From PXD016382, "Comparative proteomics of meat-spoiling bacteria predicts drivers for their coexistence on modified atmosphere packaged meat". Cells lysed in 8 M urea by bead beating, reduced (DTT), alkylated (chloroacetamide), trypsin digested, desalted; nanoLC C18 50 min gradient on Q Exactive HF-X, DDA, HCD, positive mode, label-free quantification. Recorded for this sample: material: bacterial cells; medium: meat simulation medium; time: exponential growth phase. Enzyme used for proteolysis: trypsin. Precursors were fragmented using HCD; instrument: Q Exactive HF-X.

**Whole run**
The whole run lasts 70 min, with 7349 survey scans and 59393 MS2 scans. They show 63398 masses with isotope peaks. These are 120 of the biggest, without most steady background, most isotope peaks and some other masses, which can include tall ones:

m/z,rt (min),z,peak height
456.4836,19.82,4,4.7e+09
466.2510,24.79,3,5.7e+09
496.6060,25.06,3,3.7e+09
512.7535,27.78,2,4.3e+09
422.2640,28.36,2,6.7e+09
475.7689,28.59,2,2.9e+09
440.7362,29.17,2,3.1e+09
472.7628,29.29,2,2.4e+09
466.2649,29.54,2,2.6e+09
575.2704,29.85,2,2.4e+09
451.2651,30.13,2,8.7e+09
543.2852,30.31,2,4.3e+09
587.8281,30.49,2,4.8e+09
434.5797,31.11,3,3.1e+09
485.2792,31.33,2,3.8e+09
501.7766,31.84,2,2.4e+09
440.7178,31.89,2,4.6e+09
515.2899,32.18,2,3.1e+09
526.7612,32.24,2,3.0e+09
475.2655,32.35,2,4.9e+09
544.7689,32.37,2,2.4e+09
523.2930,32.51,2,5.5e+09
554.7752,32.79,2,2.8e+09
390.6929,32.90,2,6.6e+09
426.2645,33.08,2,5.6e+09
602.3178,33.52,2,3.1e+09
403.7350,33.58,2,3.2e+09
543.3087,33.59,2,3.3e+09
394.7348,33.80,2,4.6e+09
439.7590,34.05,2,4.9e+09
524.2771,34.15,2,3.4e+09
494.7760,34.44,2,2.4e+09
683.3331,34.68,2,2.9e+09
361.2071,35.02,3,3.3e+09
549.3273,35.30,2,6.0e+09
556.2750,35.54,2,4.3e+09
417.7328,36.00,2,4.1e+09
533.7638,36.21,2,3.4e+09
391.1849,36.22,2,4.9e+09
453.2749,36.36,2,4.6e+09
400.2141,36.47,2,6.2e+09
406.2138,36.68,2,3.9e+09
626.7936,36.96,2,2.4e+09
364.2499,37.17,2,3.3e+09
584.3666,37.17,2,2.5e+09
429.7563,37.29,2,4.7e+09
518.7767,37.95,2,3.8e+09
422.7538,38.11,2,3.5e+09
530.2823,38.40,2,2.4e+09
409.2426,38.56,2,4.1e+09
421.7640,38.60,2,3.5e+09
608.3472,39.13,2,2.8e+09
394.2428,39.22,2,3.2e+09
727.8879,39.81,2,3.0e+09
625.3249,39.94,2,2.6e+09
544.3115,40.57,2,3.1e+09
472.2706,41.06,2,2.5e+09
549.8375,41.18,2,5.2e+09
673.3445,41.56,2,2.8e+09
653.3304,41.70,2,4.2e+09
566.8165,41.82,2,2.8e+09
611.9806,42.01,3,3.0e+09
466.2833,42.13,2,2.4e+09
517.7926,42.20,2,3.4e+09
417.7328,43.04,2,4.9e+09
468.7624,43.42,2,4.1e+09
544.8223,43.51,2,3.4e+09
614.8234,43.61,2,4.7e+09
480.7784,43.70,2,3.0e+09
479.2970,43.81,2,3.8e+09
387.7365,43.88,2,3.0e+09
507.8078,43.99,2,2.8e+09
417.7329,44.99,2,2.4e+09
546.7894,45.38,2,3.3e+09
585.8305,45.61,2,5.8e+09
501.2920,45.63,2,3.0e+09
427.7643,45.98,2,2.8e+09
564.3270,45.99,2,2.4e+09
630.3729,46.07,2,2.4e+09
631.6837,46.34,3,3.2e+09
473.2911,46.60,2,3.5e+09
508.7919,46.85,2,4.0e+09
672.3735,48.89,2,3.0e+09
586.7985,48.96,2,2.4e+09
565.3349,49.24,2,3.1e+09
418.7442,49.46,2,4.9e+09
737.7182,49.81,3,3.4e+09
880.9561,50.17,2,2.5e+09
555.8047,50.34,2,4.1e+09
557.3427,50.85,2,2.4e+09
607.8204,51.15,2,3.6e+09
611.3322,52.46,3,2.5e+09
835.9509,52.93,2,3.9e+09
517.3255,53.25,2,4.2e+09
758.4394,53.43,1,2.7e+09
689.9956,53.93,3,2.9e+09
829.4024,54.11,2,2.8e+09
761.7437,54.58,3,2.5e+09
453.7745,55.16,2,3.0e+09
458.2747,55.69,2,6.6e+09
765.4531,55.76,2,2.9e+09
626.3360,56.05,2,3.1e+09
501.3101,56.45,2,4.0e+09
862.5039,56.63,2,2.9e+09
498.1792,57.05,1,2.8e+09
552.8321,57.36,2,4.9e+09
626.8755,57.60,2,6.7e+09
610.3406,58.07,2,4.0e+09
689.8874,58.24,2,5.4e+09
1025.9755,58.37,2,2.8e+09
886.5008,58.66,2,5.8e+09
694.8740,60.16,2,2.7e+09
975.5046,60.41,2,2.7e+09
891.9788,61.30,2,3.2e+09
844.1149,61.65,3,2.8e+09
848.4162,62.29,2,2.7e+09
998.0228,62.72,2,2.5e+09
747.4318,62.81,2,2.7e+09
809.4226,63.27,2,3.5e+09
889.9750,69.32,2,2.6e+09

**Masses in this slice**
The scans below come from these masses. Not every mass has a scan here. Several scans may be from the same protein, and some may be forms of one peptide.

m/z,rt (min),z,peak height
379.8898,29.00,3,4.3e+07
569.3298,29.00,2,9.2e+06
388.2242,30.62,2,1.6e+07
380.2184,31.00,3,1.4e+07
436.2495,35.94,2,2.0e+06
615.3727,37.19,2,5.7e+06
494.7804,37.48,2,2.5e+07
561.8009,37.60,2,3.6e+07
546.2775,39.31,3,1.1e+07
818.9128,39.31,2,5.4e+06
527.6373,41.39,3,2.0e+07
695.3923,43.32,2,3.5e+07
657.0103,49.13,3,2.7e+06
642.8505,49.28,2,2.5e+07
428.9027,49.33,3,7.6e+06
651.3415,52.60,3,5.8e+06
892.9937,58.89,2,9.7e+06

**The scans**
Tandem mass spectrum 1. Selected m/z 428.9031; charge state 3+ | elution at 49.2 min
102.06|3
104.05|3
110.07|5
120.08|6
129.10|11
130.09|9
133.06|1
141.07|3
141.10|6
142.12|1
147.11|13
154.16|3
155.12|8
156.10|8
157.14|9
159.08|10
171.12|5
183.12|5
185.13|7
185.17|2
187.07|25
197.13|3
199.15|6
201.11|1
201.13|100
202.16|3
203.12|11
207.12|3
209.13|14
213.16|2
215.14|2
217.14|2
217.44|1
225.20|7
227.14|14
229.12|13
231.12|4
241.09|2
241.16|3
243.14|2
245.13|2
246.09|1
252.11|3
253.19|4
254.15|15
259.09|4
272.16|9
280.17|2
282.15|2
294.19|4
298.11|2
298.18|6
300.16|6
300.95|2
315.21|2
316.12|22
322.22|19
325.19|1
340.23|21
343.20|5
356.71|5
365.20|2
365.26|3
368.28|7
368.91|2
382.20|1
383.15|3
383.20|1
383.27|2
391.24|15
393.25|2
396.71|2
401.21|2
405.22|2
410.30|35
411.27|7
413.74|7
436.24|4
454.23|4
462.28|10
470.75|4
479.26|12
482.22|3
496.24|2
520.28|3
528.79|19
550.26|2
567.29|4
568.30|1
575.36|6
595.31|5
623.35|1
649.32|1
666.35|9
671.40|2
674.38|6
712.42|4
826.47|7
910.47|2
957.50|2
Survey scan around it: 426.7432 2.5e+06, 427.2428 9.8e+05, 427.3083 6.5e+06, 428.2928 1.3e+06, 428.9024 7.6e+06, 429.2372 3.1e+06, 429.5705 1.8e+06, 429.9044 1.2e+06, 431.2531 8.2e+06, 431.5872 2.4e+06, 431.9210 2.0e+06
What it could be:
- DIVMNHLAPFK	0.99
Labelled peaks:
201.13,a2+
528.79,y9++
391.24,y3+
229.12,b2+
147.11,y1+
479.26,y8++
129.10,y1-H2O+
462.28,y4+
130.09,y1-NH3+
826.47,y7+
413.74,y7++
575.36,y5+
120.08,imm F
356.71,y6++
110.07,imm H
712.42,y6+
294.19,y2+
436.24,NHLA internal
470.75,y8-NH3++
482.22,VMNH internal
104.05,imm M
383.15,MNH internal
520.28,y9-NH3++
365.20,NHL internal
405.22,y7-NH3++
957.50,y8+
496.24,MNHL internal

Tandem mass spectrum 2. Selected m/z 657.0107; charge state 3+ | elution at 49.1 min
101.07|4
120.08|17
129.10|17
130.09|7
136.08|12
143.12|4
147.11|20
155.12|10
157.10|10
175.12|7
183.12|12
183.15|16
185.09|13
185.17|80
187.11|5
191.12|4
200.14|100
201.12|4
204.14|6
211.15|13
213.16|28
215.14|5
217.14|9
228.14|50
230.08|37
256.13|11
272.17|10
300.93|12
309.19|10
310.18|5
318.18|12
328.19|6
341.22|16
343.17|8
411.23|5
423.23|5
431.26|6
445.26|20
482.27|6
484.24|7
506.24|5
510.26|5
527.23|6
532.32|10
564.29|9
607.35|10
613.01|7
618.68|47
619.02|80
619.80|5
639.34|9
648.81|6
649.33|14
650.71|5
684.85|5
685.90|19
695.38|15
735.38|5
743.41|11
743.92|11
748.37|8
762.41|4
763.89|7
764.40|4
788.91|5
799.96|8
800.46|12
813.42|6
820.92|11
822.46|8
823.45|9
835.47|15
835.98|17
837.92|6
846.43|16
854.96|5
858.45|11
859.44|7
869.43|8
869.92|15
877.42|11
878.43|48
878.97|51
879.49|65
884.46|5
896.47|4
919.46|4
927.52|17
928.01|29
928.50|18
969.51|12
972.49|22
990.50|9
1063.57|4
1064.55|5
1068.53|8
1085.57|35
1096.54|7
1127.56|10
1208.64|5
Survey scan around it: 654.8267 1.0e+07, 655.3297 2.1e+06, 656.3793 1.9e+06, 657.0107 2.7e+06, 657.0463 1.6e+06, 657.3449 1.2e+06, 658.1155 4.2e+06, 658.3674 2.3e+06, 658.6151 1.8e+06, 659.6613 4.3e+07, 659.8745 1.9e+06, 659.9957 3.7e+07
What it could be:
- IVDNGTLQHLEEISM(+15.99)PR as its M+1 isotope	0.99
Labelled peaks:
185.17,a2+
878.43,y15++
213.16,b2+
972.49,y8-H2O+
846.43,y15-CH4SO++
695.38,b7-H2O+
869.92,y15-NH3++
877.42,y7+
820.92,y14++
1127.56,y9+
272.17,y2+
564.29,y9++
823.45,b8-H2O+
990.50,y8+
869.43,y15-H2O++
748.37,y6+
763.89,y13++
175.12,y1+
813.42,y7-CH4SO+
328.19,b3+
506.24,y4+
788.91,y14-CH4SO++
619.80,y10-NH3++
310.18,b3-H2O+
735.38,y12++
684.85,y11++
919.46,y16-NH3++
101.07,imm Q

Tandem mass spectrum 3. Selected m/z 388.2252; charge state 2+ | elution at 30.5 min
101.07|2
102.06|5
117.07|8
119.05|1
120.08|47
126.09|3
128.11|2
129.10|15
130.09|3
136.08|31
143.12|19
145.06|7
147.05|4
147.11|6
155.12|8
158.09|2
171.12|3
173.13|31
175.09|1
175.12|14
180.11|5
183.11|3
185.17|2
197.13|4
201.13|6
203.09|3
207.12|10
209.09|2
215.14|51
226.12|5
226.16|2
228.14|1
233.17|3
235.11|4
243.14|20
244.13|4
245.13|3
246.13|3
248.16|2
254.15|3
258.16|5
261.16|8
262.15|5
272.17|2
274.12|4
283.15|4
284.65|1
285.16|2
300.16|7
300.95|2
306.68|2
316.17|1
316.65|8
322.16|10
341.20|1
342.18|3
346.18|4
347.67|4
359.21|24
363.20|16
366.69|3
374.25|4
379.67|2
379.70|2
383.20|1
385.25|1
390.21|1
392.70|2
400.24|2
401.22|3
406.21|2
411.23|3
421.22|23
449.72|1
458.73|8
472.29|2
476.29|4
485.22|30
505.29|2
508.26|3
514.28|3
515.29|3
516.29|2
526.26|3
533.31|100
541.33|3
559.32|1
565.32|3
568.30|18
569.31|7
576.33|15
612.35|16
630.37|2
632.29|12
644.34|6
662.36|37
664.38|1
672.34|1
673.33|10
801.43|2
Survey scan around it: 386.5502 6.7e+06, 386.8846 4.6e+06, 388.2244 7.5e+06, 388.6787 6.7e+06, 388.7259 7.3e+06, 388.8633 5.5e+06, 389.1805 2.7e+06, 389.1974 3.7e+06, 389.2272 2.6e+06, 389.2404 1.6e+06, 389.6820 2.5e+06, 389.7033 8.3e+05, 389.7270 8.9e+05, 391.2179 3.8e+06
What it could be:
- LEGITSR	0.99
Labelled peaks:
533.31,y5+
215.14,a2+
662.36,y6+
243.14,b2+
363.20,y3+
175.12,y1+
300.16,b3+
644.34,y6-H2O+
262.15,y2+
102.06,imm E
476.29,y4+
346.18,y3-NH3+
245.13,y2-NH3+
158.09,y1-NH3+
516.29,y5-NH3+
272.17,a3+

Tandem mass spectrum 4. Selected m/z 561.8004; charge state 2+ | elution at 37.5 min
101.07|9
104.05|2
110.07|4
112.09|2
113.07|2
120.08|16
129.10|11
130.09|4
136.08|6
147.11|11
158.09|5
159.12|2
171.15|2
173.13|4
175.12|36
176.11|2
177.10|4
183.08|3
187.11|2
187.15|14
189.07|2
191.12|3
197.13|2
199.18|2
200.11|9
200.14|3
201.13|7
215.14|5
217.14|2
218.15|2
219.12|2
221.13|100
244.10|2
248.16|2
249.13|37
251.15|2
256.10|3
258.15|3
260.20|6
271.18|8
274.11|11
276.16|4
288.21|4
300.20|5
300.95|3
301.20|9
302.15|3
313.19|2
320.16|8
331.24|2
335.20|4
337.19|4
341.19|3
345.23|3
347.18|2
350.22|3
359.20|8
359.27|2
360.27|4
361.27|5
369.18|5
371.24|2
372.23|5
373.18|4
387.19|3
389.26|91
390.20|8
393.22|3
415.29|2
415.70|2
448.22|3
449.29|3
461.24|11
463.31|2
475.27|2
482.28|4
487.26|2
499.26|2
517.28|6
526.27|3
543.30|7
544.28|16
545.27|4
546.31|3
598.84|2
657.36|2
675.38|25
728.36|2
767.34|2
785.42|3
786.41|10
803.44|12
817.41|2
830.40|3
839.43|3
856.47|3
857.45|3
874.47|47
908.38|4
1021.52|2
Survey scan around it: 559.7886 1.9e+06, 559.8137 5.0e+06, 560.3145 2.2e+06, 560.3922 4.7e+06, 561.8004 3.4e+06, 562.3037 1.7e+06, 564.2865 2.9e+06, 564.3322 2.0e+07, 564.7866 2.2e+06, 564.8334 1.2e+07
What it could be:
- TFAQLTANEK	0.99
Labelled peaks:
221.13,a2+
874.47,y8+
249.13,b2+
675.38,y6+
544.28,b5-NH3+
120.08,imm F
187.15,LT-CO internal
803.44,y7+
129.10,y1-H2O+
147.11,y1+
461.24,y4+
786.41,y7-NH3+
101.07,imm Q
200.11,AQ internal
390.20,y3+
320.16,b3+
543.30,b5-H2O+
215.14,LT internal
276.16,y2+
130.09,y1-NH3+
373.18,y3-NH3+
258.15,y2-H2O+
393.22,y7-H2O++
857.45,y8-NH3+
448.22,b4+
191.12,FA-CO internal
302.15,b3-H2O+
785.42,y7-H2O+
347.18,FAQ internal
197.13,LT-H2O internal
219.12,FA internal
244.10,NE internal
657.36,y6-H2O+
313.19,AQL internal

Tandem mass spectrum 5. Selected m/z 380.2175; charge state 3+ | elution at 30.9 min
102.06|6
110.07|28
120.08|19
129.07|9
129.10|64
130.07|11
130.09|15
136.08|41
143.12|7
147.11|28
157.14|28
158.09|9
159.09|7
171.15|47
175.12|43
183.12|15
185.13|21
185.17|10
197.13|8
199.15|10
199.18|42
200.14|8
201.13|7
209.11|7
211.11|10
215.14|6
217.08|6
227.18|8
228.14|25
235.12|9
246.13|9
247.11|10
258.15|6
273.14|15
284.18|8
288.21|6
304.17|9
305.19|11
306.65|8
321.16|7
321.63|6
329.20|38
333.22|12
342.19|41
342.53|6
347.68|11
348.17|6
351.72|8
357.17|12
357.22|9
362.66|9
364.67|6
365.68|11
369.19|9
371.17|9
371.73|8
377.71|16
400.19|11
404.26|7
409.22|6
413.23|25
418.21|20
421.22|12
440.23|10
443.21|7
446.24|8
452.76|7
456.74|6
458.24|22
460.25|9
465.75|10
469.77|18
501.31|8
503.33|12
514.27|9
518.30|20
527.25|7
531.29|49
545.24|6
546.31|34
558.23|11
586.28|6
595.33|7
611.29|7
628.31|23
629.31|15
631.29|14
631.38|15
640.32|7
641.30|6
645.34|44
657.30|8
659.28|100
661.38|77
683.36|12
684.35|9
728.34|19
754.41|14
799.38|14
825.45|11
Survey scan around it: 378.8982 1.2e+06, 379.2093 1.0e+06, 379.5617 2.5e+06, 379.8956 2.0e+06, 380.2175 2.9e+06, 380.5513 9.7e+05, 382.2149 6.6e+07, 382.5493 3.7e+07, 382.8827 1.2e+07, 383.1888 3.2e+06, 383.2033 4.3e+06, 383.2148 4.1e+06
What it could be:
- LILASNN(+0.98)QHK	0.50
- LILASNNQ(+0.98)HK	0.30
- LILASN(+0.98)NQHK	0.10
The doubt is over which residue is modified.
Labelled peaks (top candidate):
129.10,y1-H2O+
199.18,a2+
110.07,imm H
147.11,y1+
728.34,y6+
130.09,y1-NH3+
799.38,y7+
400.19,y7++
227.18,b2+
284.18,y2+
321.16,y5++
456.74,y8++
364.67,y6++

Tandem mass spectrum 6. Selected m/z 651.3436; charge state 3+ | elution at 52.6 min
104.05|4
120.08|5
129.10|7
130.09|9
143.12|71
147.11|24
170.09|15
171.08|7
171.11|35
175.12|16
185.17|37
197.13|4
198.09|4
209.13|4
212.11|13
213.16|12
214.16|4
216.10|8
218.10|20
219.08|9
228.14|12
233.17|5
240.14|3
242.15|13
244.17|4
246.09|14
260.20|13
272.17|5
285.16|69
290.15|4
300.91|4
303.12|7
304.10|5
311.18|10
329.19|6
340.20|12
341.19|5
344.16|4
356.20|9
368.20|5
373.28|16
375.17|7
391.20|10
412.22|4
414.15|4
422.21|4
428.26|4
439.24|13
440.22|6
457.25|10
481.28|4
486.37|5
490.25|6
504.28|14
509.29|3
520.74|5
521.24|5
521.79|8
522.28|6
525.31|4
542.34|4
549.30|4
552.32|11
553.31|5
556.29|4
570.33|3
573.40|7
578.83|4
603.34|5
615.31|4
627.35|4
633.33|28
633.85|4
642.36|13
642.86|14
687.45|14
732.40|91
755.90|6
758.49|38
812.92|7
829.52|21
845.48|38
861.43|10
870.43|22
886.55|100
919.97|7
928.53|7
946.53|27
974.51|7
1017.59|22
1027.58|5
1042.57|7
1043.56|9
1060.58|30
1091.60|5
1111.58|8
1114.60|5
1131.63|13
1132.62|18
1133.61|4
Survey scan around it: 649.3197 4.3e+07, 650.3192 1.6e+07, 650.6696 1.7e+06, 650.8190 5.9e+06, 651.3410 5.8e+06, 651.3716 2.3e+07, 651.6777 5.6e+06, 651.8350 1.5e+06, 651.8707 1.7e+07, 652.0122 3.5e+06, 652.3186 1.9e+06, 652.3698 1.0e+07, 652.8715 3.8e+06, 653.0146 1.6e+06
What it could be:
- IVDNGTLQHLEEISMPR	0.90
Labelled peaks:
185.17,a2+
870.43,y15++
175.12,y1+
213.16,b2+
861.43,y7+
1111.58,y9+
919.97,y16++
812.92,y14++
974.51,y8+
490.25,y4+
755.90,y13++
272.17,y2+
1091.60,b10+
603.34,y5+
556.29,y9++
422.21,y7-H2O++
104.05,imm M
Likely co-fragmented peptide: GINMGAANSILIK [z=2] - y1+ 147.11, b2+ 171.11, y2+ 260.20, b3+ 285.16, y3+ 373.28, y4+ 486.37, y5+ 573.40, y6+ 687.45, y7+ 758.49, y9+ 886.55, y10+ 1017.59, y11+ 1131.63

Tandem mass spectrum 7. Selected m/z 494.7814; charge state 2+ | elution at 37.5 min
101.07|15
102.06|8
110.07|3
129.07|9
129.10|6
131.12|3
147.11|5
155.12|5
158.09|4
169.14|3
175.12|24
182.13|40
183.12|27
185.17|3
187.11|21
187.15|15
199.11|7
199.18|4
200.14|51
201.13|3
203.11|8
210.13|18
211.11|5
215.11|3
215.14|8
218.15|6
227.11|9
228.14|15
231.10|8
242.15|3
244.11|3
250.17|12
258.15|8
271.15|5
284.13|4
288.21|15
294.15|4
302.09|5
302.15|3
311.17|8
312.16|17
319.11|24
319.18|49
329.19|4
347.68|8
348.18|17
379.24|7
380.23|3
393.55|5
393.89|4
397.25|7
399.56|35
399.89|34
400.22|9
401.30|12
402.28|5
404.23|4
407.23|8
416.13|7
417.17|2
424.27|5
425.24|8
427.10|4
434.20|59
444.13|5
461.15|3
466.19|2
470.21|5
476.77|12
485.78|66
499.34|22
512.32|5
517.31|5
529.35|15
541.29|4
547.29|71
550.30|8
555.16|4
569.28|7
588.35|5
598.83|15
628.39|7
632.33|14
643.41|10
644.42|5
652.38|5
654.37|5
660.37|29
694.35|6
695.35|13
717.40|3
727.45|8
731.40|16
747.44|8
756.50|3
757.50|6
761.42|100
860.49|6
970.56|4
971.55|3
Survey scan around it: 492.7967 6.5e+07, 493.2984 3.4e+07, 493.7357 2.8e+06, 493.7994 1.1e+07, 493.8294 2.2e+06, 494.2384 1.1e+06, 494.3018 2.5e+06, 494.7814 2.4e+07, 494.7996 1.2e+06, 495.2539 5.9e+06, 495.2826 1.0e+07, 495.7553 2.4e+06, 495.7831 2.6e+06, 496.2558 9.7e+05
What it could be:
- QVTLIDSGR	0.99
Labelled peaks:
761.42,y7+
547.29,y5+
485.78,precursor-H2O++
434.20,y4+
200.14,a2+
319.18,y3+
660.37,y6+
183.12,VT-H2O internal
175.12,y1+
210.13,b2-H2O+
312.16,b3-NH3+
101.07,a1+
228.14,b2+
187.15,TL-CO internal
215.14,TL internal
311.17,b3-H2O+
425.24,b4-NH3+
860.49,y8+
211.11,b2-NH3+
652.38,b6-H2O+
329.19,b3+
158.09,y1-NH3+
302.15,y3-NH3+
201.13,VT internal
417.17,y4-NH3+

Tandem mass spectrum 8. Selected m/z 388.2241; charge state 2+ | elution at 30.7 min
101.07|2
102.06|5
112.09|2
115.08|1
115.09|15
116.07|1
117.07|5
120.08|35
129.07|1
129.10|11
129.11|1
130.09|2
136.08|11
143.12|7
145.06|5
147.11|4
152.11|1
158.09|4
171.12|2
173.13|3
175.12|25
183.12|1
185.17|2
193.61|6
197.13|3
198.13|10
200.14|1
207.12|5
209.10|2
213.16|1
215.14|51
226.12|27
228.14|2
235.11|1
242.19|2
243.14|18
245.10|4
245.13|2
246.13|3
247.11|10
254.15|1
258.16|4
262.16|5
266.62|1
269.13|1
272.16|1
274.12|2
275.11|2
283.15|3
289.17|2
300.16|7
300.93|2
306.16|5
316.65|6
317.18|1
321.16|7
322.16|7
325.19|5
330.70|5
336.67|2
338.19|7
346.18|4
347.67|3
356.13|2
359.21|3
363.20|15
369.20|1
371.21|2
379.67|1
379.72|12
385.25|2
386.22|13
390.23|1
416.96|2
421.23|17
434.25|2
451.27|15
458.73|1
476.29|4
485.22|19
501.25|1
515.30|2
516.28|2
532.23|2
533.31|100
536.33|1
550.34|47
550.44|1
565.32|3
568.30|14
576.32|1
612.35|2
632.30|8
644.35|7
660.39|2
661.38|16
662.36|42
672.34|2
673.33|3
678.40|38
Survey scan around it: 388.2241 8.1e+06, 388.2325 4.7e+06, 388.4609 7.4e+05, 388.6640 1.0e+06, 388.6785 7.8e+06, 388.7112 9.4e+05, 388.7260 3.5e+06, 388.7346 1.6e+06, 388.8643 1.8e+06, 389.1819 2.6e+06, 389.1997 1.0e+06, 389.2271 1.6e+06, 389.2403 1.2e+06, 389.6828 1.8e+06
Same precursor as scan 3 and at about the same time. The peaks in common include that scan's b2+, b3+, y1+, y2+, y3+, y4+, y5+ and y6+.
What it could be:
- LEGITSR	0.99
Labelled peaks:
533.31,y5+
215.14,a2+
662.36,y6+
175.12,y1+
243.14,b2+
363.20,y3+
300.16,b3+
644.35,y6-H2O+
102.06,imm E
262.16,y2+
346.18,y3-NH3+
158.09,y1-NH3+
476.29,y4+
245.13,y2-NH3+
112.09,imm R-NH3
516.28,y5-NH3+
515.30,y5-H2O+
129.11,imm R
272.16,a3+

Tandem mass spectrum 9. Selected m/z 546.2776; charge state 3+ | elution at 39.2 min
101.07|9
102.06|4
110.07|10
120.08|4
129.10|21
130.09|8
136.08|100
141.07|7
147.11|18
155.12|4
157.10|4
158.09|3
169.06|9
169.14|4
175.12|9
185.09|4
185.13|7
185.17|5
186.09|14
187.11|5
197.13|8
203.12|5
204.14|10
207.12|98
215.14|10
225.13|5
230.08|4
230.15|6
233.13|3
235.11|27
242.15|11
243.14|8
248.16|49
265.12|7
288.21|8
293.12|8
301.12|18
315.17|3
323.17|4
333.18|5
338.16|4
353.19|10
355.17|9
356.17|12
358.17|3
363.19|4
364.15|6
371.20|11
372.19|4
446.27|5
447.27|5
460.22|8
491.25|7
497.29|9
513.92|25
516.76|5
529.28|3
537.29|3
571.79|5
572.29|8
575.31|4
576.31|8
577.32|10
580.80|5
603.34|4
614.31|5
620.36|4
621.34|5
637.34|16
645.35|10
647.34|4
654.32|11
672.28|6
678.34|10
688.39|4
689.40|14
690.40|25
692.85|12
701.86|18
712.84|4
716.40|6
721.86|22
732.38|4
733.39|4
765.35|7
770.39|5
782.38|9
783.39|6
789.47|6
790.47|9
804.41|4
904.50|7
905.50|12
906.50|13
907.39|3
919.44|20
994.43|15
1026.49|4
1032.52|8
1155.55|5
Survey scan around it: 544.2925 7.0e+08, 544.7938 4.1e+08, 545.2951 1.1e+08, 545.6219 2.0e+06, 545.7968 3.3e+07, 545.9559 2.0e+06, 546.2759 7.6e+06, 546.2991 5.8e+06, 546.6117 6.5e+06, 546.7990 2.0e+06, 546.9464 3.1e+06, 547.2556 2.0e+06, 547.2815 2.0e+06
What it could be:
- AYELQIHQYGADTK	0.99
Labelled peaks:
136.08,imm Y
207.12,a2+
248.16,y2+
235.11,b2+
129.10,y1-H2O+
919.44,y8+
147.11,y1+
701.86,y12++
637.34,y11++
692.85,y12-H2O++
371.20,ELQ internal
654.32,y6+
242.15,LQ internal
215.14,EL-CO internal
353.19,ELQ-H2O internal
110.07,imm H
101.07,imm Q
782.38,y7+
1032.52,y9+
572.29,y10-NH3++
130.09,y1-NH3+
293.12,YE internal
460.22,y8++
243.14,EL internal
765.35,y7-NH3+
265.12,YE-CO internal
491.25,y5+
783.39,y13++
230.15,y2-H2O+
364.15,b3+
225.13,EL-H2O internal
580.80,y10++
571.79,y10-H2O++
516.76,y9++
363.19,y3+
102.06,imm E

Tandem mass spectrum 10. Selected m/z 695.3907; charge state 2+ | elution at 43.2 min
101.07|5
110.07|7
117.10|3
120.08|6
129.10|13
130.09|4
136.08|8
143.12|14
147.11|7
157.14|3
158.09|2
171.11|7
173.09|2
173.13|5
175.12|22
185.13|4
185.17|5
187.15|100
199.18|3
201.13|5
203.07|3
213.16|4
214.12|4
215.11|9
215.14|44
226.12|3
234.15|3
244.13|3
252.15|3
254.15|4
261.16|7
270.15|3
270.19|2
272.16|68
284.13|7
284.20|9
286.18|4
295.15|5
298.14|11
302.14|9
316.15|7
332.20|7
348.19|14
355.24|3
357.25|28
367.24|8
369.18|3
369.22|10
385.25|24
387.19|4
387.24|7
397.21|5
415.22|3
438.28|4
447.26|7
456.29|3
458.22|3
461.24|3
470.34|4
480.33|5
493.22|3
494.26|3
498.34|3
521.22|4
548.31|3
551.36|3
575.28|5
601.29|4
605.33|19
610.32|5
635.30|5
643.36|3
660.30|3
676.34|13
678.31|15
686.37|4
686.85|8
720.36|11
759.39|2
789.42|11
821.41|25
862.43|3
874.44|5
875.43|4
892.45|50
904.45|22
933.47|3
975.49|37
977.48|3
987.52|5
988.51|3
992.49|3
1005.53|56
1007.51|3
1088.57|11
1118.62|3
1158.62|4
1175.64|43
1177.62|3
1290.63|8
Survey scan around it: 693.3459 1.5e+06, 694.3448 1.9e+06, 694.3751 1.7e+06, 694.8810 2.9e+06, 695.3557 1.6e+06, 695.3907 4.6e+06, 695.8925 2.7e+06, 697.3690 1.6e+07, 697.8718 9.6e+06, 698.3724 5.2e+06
What it could be:
- TIGIIATDGTVNSK	0.99
Labelled peaks:
187.15,a2+
272.16,b3+
1005.53,y10+
892.45,y9+
215.14,b2+
1175.64,y12+
357.25,a4+
821.41,y8+
385.25,b4+
605.33,y6+
143.12,IG-CO internal
348.19,y3+
129.10,y1-H2O+
720.36,y7+
284.20,IGI internal
367.24,b4-H2O+
147.11,y1+
447.26,y4+
171.11,IG internal
874.44,y9-H2O+
987.52,y10-H2O+
173.13,TV-CO internal
480.33,b5-H2O+
201.13,TV internal
185.13,IA internal
470.34,a5+
254.15,b3-H2O+
130.09,y1-NH3+
286.18,IAT internal
1158.62,y12-NH3+
214.12,VN internal
1118.62,y11+
234.15,y2+
498.34,b5+
157.14,IA-CO internal
548.31,y5+
988.51,y10-NH3+
551.36,b6-H2O+
355.24,GIIA internal
494.26,y10-H2O++
173.09,AT internal

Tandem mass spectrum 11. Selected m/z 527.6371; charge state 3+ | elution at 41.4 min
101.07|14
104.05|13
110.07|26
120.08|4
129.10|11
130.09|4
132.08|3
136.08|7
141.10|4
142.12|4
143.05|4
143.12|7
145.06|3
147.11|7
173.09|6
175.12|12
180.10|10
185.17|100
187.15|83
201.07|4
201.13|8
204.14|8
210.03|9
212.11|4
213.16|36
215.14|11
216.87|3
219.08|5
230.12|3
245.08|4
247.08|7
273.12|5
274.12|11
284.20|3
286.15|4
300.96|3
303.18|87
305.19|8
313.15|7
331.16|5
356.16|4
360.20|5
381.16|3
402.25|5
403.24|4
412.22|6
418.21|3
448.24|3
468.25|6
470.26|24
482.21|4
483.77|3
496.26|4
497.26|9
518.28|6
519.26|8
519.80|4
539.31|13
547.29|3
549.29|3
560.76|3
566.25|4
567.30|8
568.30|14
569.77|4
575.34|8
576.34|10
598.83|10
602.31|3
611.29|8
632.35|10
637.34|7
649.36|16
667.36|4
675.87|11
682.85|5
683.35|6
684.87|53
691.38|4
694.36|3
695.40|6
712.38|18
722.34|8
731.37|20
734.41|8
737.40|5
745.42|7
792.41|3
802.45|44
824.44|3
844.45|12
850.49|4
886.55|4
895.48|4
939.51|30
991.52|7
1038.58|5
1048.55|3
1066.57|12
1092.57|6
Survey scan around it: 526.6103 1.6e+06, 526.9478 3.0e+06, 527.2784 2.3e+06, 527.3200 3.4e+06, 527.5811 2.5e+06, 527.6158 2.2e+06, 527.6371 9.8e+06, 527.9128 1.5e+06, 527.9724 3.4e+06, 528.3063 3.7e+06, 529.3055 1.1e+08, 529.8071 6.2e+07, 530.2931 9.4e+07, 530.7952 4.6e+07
What it could be:
- LVATGTVHGLITDQR	0.99
Labelled peaks:
185.17,a2+
303.18,y2+
187.15,IT-CO internal
684.87,y13++
802.45,y7+
213.16,b2+
939.51,y8+
110.07,imm H
470.26,y8++
649.36,y12++
101.07,imm Q
175.12,y1+
215.14,IT internal
675.87,y13-H2O++
598.83,y11++
632.35,y5+
519.26,y4+
734.41,y14++
201.13,TV internal
173.09,AT internal
331.16,ATGT internal
1038.58,y9+
286.15,y2-NH3+
212.11,ATG-H2O internal
519.80,y9++
284.20,b3+
230.12,ATG internal
418.21,y3+

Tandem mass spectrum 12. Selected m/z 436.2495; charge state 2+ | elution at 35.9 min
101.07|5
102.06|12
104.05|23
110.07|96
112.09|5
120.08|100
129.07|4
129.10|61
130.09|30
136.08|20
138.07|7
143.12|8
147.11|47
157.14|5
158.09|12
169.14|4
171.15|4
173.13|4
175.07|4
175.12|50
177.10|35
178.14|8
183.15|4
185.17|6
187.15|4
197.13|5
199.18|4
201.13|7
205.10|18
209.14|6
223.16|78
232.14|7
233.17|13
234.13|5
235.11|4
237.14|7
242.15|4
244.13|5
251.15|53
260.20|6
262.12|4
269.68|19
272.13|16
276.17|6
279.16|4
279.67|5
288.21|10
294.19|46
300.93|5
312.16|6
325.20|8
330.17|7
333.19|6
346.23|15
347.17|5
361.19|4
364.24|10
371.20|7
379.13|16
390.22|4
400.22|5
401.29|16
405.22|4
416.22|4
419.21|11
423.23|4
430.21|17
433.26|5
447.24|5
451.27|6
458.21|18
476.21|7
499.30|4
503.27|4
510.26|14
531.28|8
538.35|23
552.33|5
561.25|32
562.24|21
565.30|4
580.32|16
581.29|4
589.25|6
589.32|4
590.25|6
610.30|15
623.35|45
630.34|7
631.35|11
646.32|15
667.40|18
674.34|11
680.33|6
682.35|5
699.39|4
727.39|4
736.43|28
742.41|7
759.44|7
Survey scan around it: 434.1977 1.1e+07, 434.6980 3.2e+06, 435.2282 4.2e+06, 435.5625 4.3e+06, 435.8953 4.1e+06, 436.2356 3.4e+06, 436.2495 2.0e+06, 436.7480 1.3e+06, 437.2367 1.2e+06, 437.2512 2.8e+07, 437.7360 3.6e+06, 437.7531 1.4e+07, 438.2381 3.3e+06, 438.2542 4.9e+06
What it could be:
- GFEHIIR	0.98
Labelled peaks:
120.08,imm F
110.07,imm H
175.12,y1+
177.10,a2+
538.35,y4+
269.68,y4++
205.10,b2+
667.40,y5+
401.29,y3+
158.09,y1-NH3+
102.06,imm E
364.24,HII internal
288.21,y2+
325.20,y5-H2O++
112.09,imm R-NH3

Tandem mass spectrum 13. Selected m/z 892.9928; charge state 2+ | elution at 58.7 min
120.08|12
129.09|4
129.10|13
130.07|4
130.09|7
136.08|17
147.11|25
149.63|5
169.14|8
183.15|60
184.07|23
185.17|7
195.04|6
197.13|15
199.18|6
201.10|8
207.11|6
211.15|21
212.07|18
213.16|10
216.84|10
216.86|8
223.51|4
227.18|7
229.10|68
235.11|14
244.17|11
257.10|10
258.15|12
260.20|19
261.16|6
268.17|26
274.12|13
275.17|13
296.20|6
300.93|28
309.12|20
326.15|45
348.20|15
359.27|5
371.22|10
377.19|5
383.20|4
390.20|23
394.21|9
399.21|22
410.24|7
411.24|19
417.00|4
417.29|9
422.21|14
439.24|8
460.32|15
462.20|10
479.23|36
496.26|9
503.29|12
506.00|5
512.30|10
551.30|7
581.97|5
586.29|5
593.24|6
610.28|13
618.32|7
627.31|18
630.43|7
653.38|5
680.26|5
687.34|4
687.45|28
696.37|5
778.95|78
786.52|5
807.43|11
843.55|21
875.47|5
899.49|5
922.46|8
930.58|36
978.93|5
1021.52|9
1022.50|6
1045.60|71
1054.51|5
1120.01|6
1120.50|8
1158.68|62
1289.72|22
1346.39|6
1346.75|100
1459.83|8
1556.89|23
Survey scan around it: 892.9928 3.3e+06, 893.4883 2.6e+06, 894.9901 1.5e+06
What it could be:
- NNPIGMIDSGVGGLTVIK	0.99
Labelled peaks:
1346.75,y14+
778.95,y16++
1045.60,y11+
229.10,b2+
1158.68,y12+
183.15,PI-CO internal
326.15,b3+
930.58,y10+
479.23,b5-NH3+
687.45,y7+
268.17,PIG internal
147.11,y1+
1556.89,y16+
399.21,PIGM internal
1289.72,y13+
211.15,PI internal
843.55,y9+
309.12,b3-NH3+
411.24,a4+
260.20,y2+
212.07,b2-NH3+
627.31,b6+
460.32,y4+
422.21,b4-NH3+
129.10,y1-H2O+
610.28,b6-NH3+
213.16,VI internal
512.30,PIGMI internal
496.26,b5+
1459.83,y15+
439.24,b4+
201.10,a2+
130.09,y1-NH3+
185.17,VI-CO internal
630.43,y6+
359.27,y3+
786.52,y8+

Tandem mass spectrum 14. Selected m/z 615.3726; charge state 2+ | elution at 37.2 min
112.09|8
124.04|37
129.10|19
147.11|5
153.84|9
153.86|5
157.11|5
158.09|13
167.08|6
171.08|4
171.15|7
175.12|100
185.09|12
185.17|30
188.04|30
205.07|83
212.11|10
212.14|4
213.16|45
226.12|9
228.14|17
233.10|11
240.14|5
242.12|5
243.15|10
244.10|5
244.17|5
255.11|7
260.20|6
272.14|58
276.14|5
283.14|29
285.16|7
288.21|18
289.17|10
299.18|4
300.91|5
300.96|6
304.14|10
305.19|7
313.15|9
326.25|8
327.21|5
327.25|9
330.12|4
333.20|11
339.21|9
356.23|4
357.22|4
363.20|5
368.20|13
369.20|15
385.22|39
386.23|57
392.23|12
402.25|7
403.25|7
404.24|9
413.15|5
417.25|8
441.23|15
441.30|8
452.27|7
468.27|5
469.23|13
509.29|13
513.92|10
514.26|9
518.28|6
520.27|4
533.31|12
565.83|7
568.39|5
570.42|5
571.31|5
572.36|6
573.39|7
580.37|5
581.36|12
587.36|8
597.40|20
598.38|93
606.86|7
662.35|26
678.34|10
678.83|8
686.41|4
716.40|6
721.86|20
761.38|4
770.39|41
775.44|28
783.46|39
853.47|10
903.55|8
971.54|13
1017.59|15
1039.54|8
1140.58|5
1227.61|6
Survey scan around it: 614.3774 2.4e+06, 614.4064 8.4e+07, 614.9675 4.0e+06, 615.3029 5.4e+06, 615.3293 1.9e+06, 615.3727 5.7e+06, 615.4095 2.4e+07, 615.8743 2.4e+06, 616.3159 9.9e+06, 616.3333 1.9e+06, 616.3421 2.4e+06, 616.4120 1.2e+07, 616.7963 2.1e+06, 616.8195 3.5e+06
Against scan 3, the neutral mass is about 454.29 Da heavier. Recurring here: scan 3's y1+, y3+, y5+ and y6+.
What it could be:
- VLNKLEGITSR	0.99
Labelled peaks:
175.12,y1+
213.16,b2+
185.17,a2+
775.44,y7+
662.35,y6+
1017.59,y9+
509.29,y9++
158.09,y1-NH3+
533.31,y5+
112.09,imm R-NH3
606.86,precursor-NH3++
452.27,y8++
565.83,y10++
327.21,b3+
157.11,y1-H2O+
568.39,b5+
363.20,y3+
356.23,LNK internal
Likely co-fragmented peptide: GM(+15.99)VPSGASTGEHEAVELR [z=3] - b2+ 205.07, y2+ 288.21, b3+ 304.14, y3+ 417.25, y5+ 587.36, y6+ 716.40, y10+ 1140.58, y11+ 1227.61

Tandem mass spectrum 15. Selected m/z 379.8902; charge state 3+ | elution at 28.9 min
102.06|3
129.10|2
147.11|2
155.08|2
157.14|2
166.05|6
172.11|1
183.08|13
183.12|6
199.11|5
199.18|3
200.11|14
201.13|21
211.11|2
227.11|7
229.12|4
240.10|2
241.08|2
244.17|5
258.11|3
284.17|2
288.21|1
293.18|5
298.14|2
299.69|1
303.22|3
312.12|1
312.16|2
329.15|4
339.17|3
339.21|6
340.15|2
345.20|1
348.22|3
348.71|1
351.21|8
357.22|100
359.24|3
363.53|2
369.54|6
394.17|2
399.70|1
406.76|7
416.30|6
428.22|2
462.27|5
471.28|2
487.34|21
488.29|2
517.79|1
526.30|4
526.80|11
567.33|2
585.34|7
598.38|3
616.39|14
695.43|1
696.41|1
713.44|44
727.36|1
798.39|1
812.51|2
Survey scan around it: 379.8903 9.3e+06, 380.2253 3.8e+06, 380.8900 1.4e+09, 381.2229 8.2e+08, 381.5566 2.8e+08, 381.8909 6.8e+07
What it could be:
- LILASNNQHK	0.90
Labelled peaks:
199.18,a2+
129.10,y1-H2O+
147.11,y1+
727.36,y6+
798.39,y7+
399.70,y7++
Likely co-fragmented peptide: AQEVPEAIRK [z=3] - b2+ 200.11, y2+ 303.22, b3+ 329.15, y3+ 416.30, b4+ 428.22, y4+ 487.34, y5+ 616.39, y6+ 713.44, y7+ 812.51

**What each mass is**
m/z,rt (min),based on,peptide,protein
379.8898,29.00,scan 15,LILASNNQHK,murI
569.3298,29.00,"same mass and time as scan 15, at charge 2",LILASNNQHK,murI
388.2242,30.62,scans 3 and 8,LEGITSR,murI
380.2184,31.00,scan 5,LILASNN(+0.98)QHK (site uncertain),murI
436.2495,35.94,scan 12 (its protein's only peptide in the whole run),GFEHIIR,"Transcriptional regulator, TetR family (A0ABP2B1Q8) (rests on one peptide)"
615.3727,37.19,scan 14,VLNKLEGITSR,murI
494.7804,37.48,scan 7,QVTLIDSGR,a variant or close relative of murI
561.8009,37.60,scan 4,TFAQLTANEK,murI
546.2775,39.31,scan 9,AYELQIHQYGADTK,murI
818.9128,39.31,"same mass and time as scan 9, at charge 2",AYELQIHQYGADTK,murI
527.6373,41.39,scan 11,LVATGTVHGLITDQR,murI
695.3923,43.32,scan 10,TIGIIATDGTVNSK,murI
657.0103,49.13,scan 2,IVDNGTLQHLEEISM(+15.99)PR as its M+1 isotope,murI
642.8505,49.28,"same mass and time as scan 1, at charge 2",DIVMNHLAPFK,murI
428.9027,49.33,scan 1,DIVMNHLAPFK,murI
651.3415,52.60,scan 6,IVDNGTLQHLEEISMPR,murI
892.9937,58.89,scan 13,NNPIGMIDSGVGGLTVIK,murI

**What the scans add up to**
- Scans 1, 2, 3, 4, 5, 6, 7, 8, 9, 10, 11, 13, 14 and 15: 11 peptides of Multifunctional fusion protein (murI, A0ABP2B836) or of its close relatives.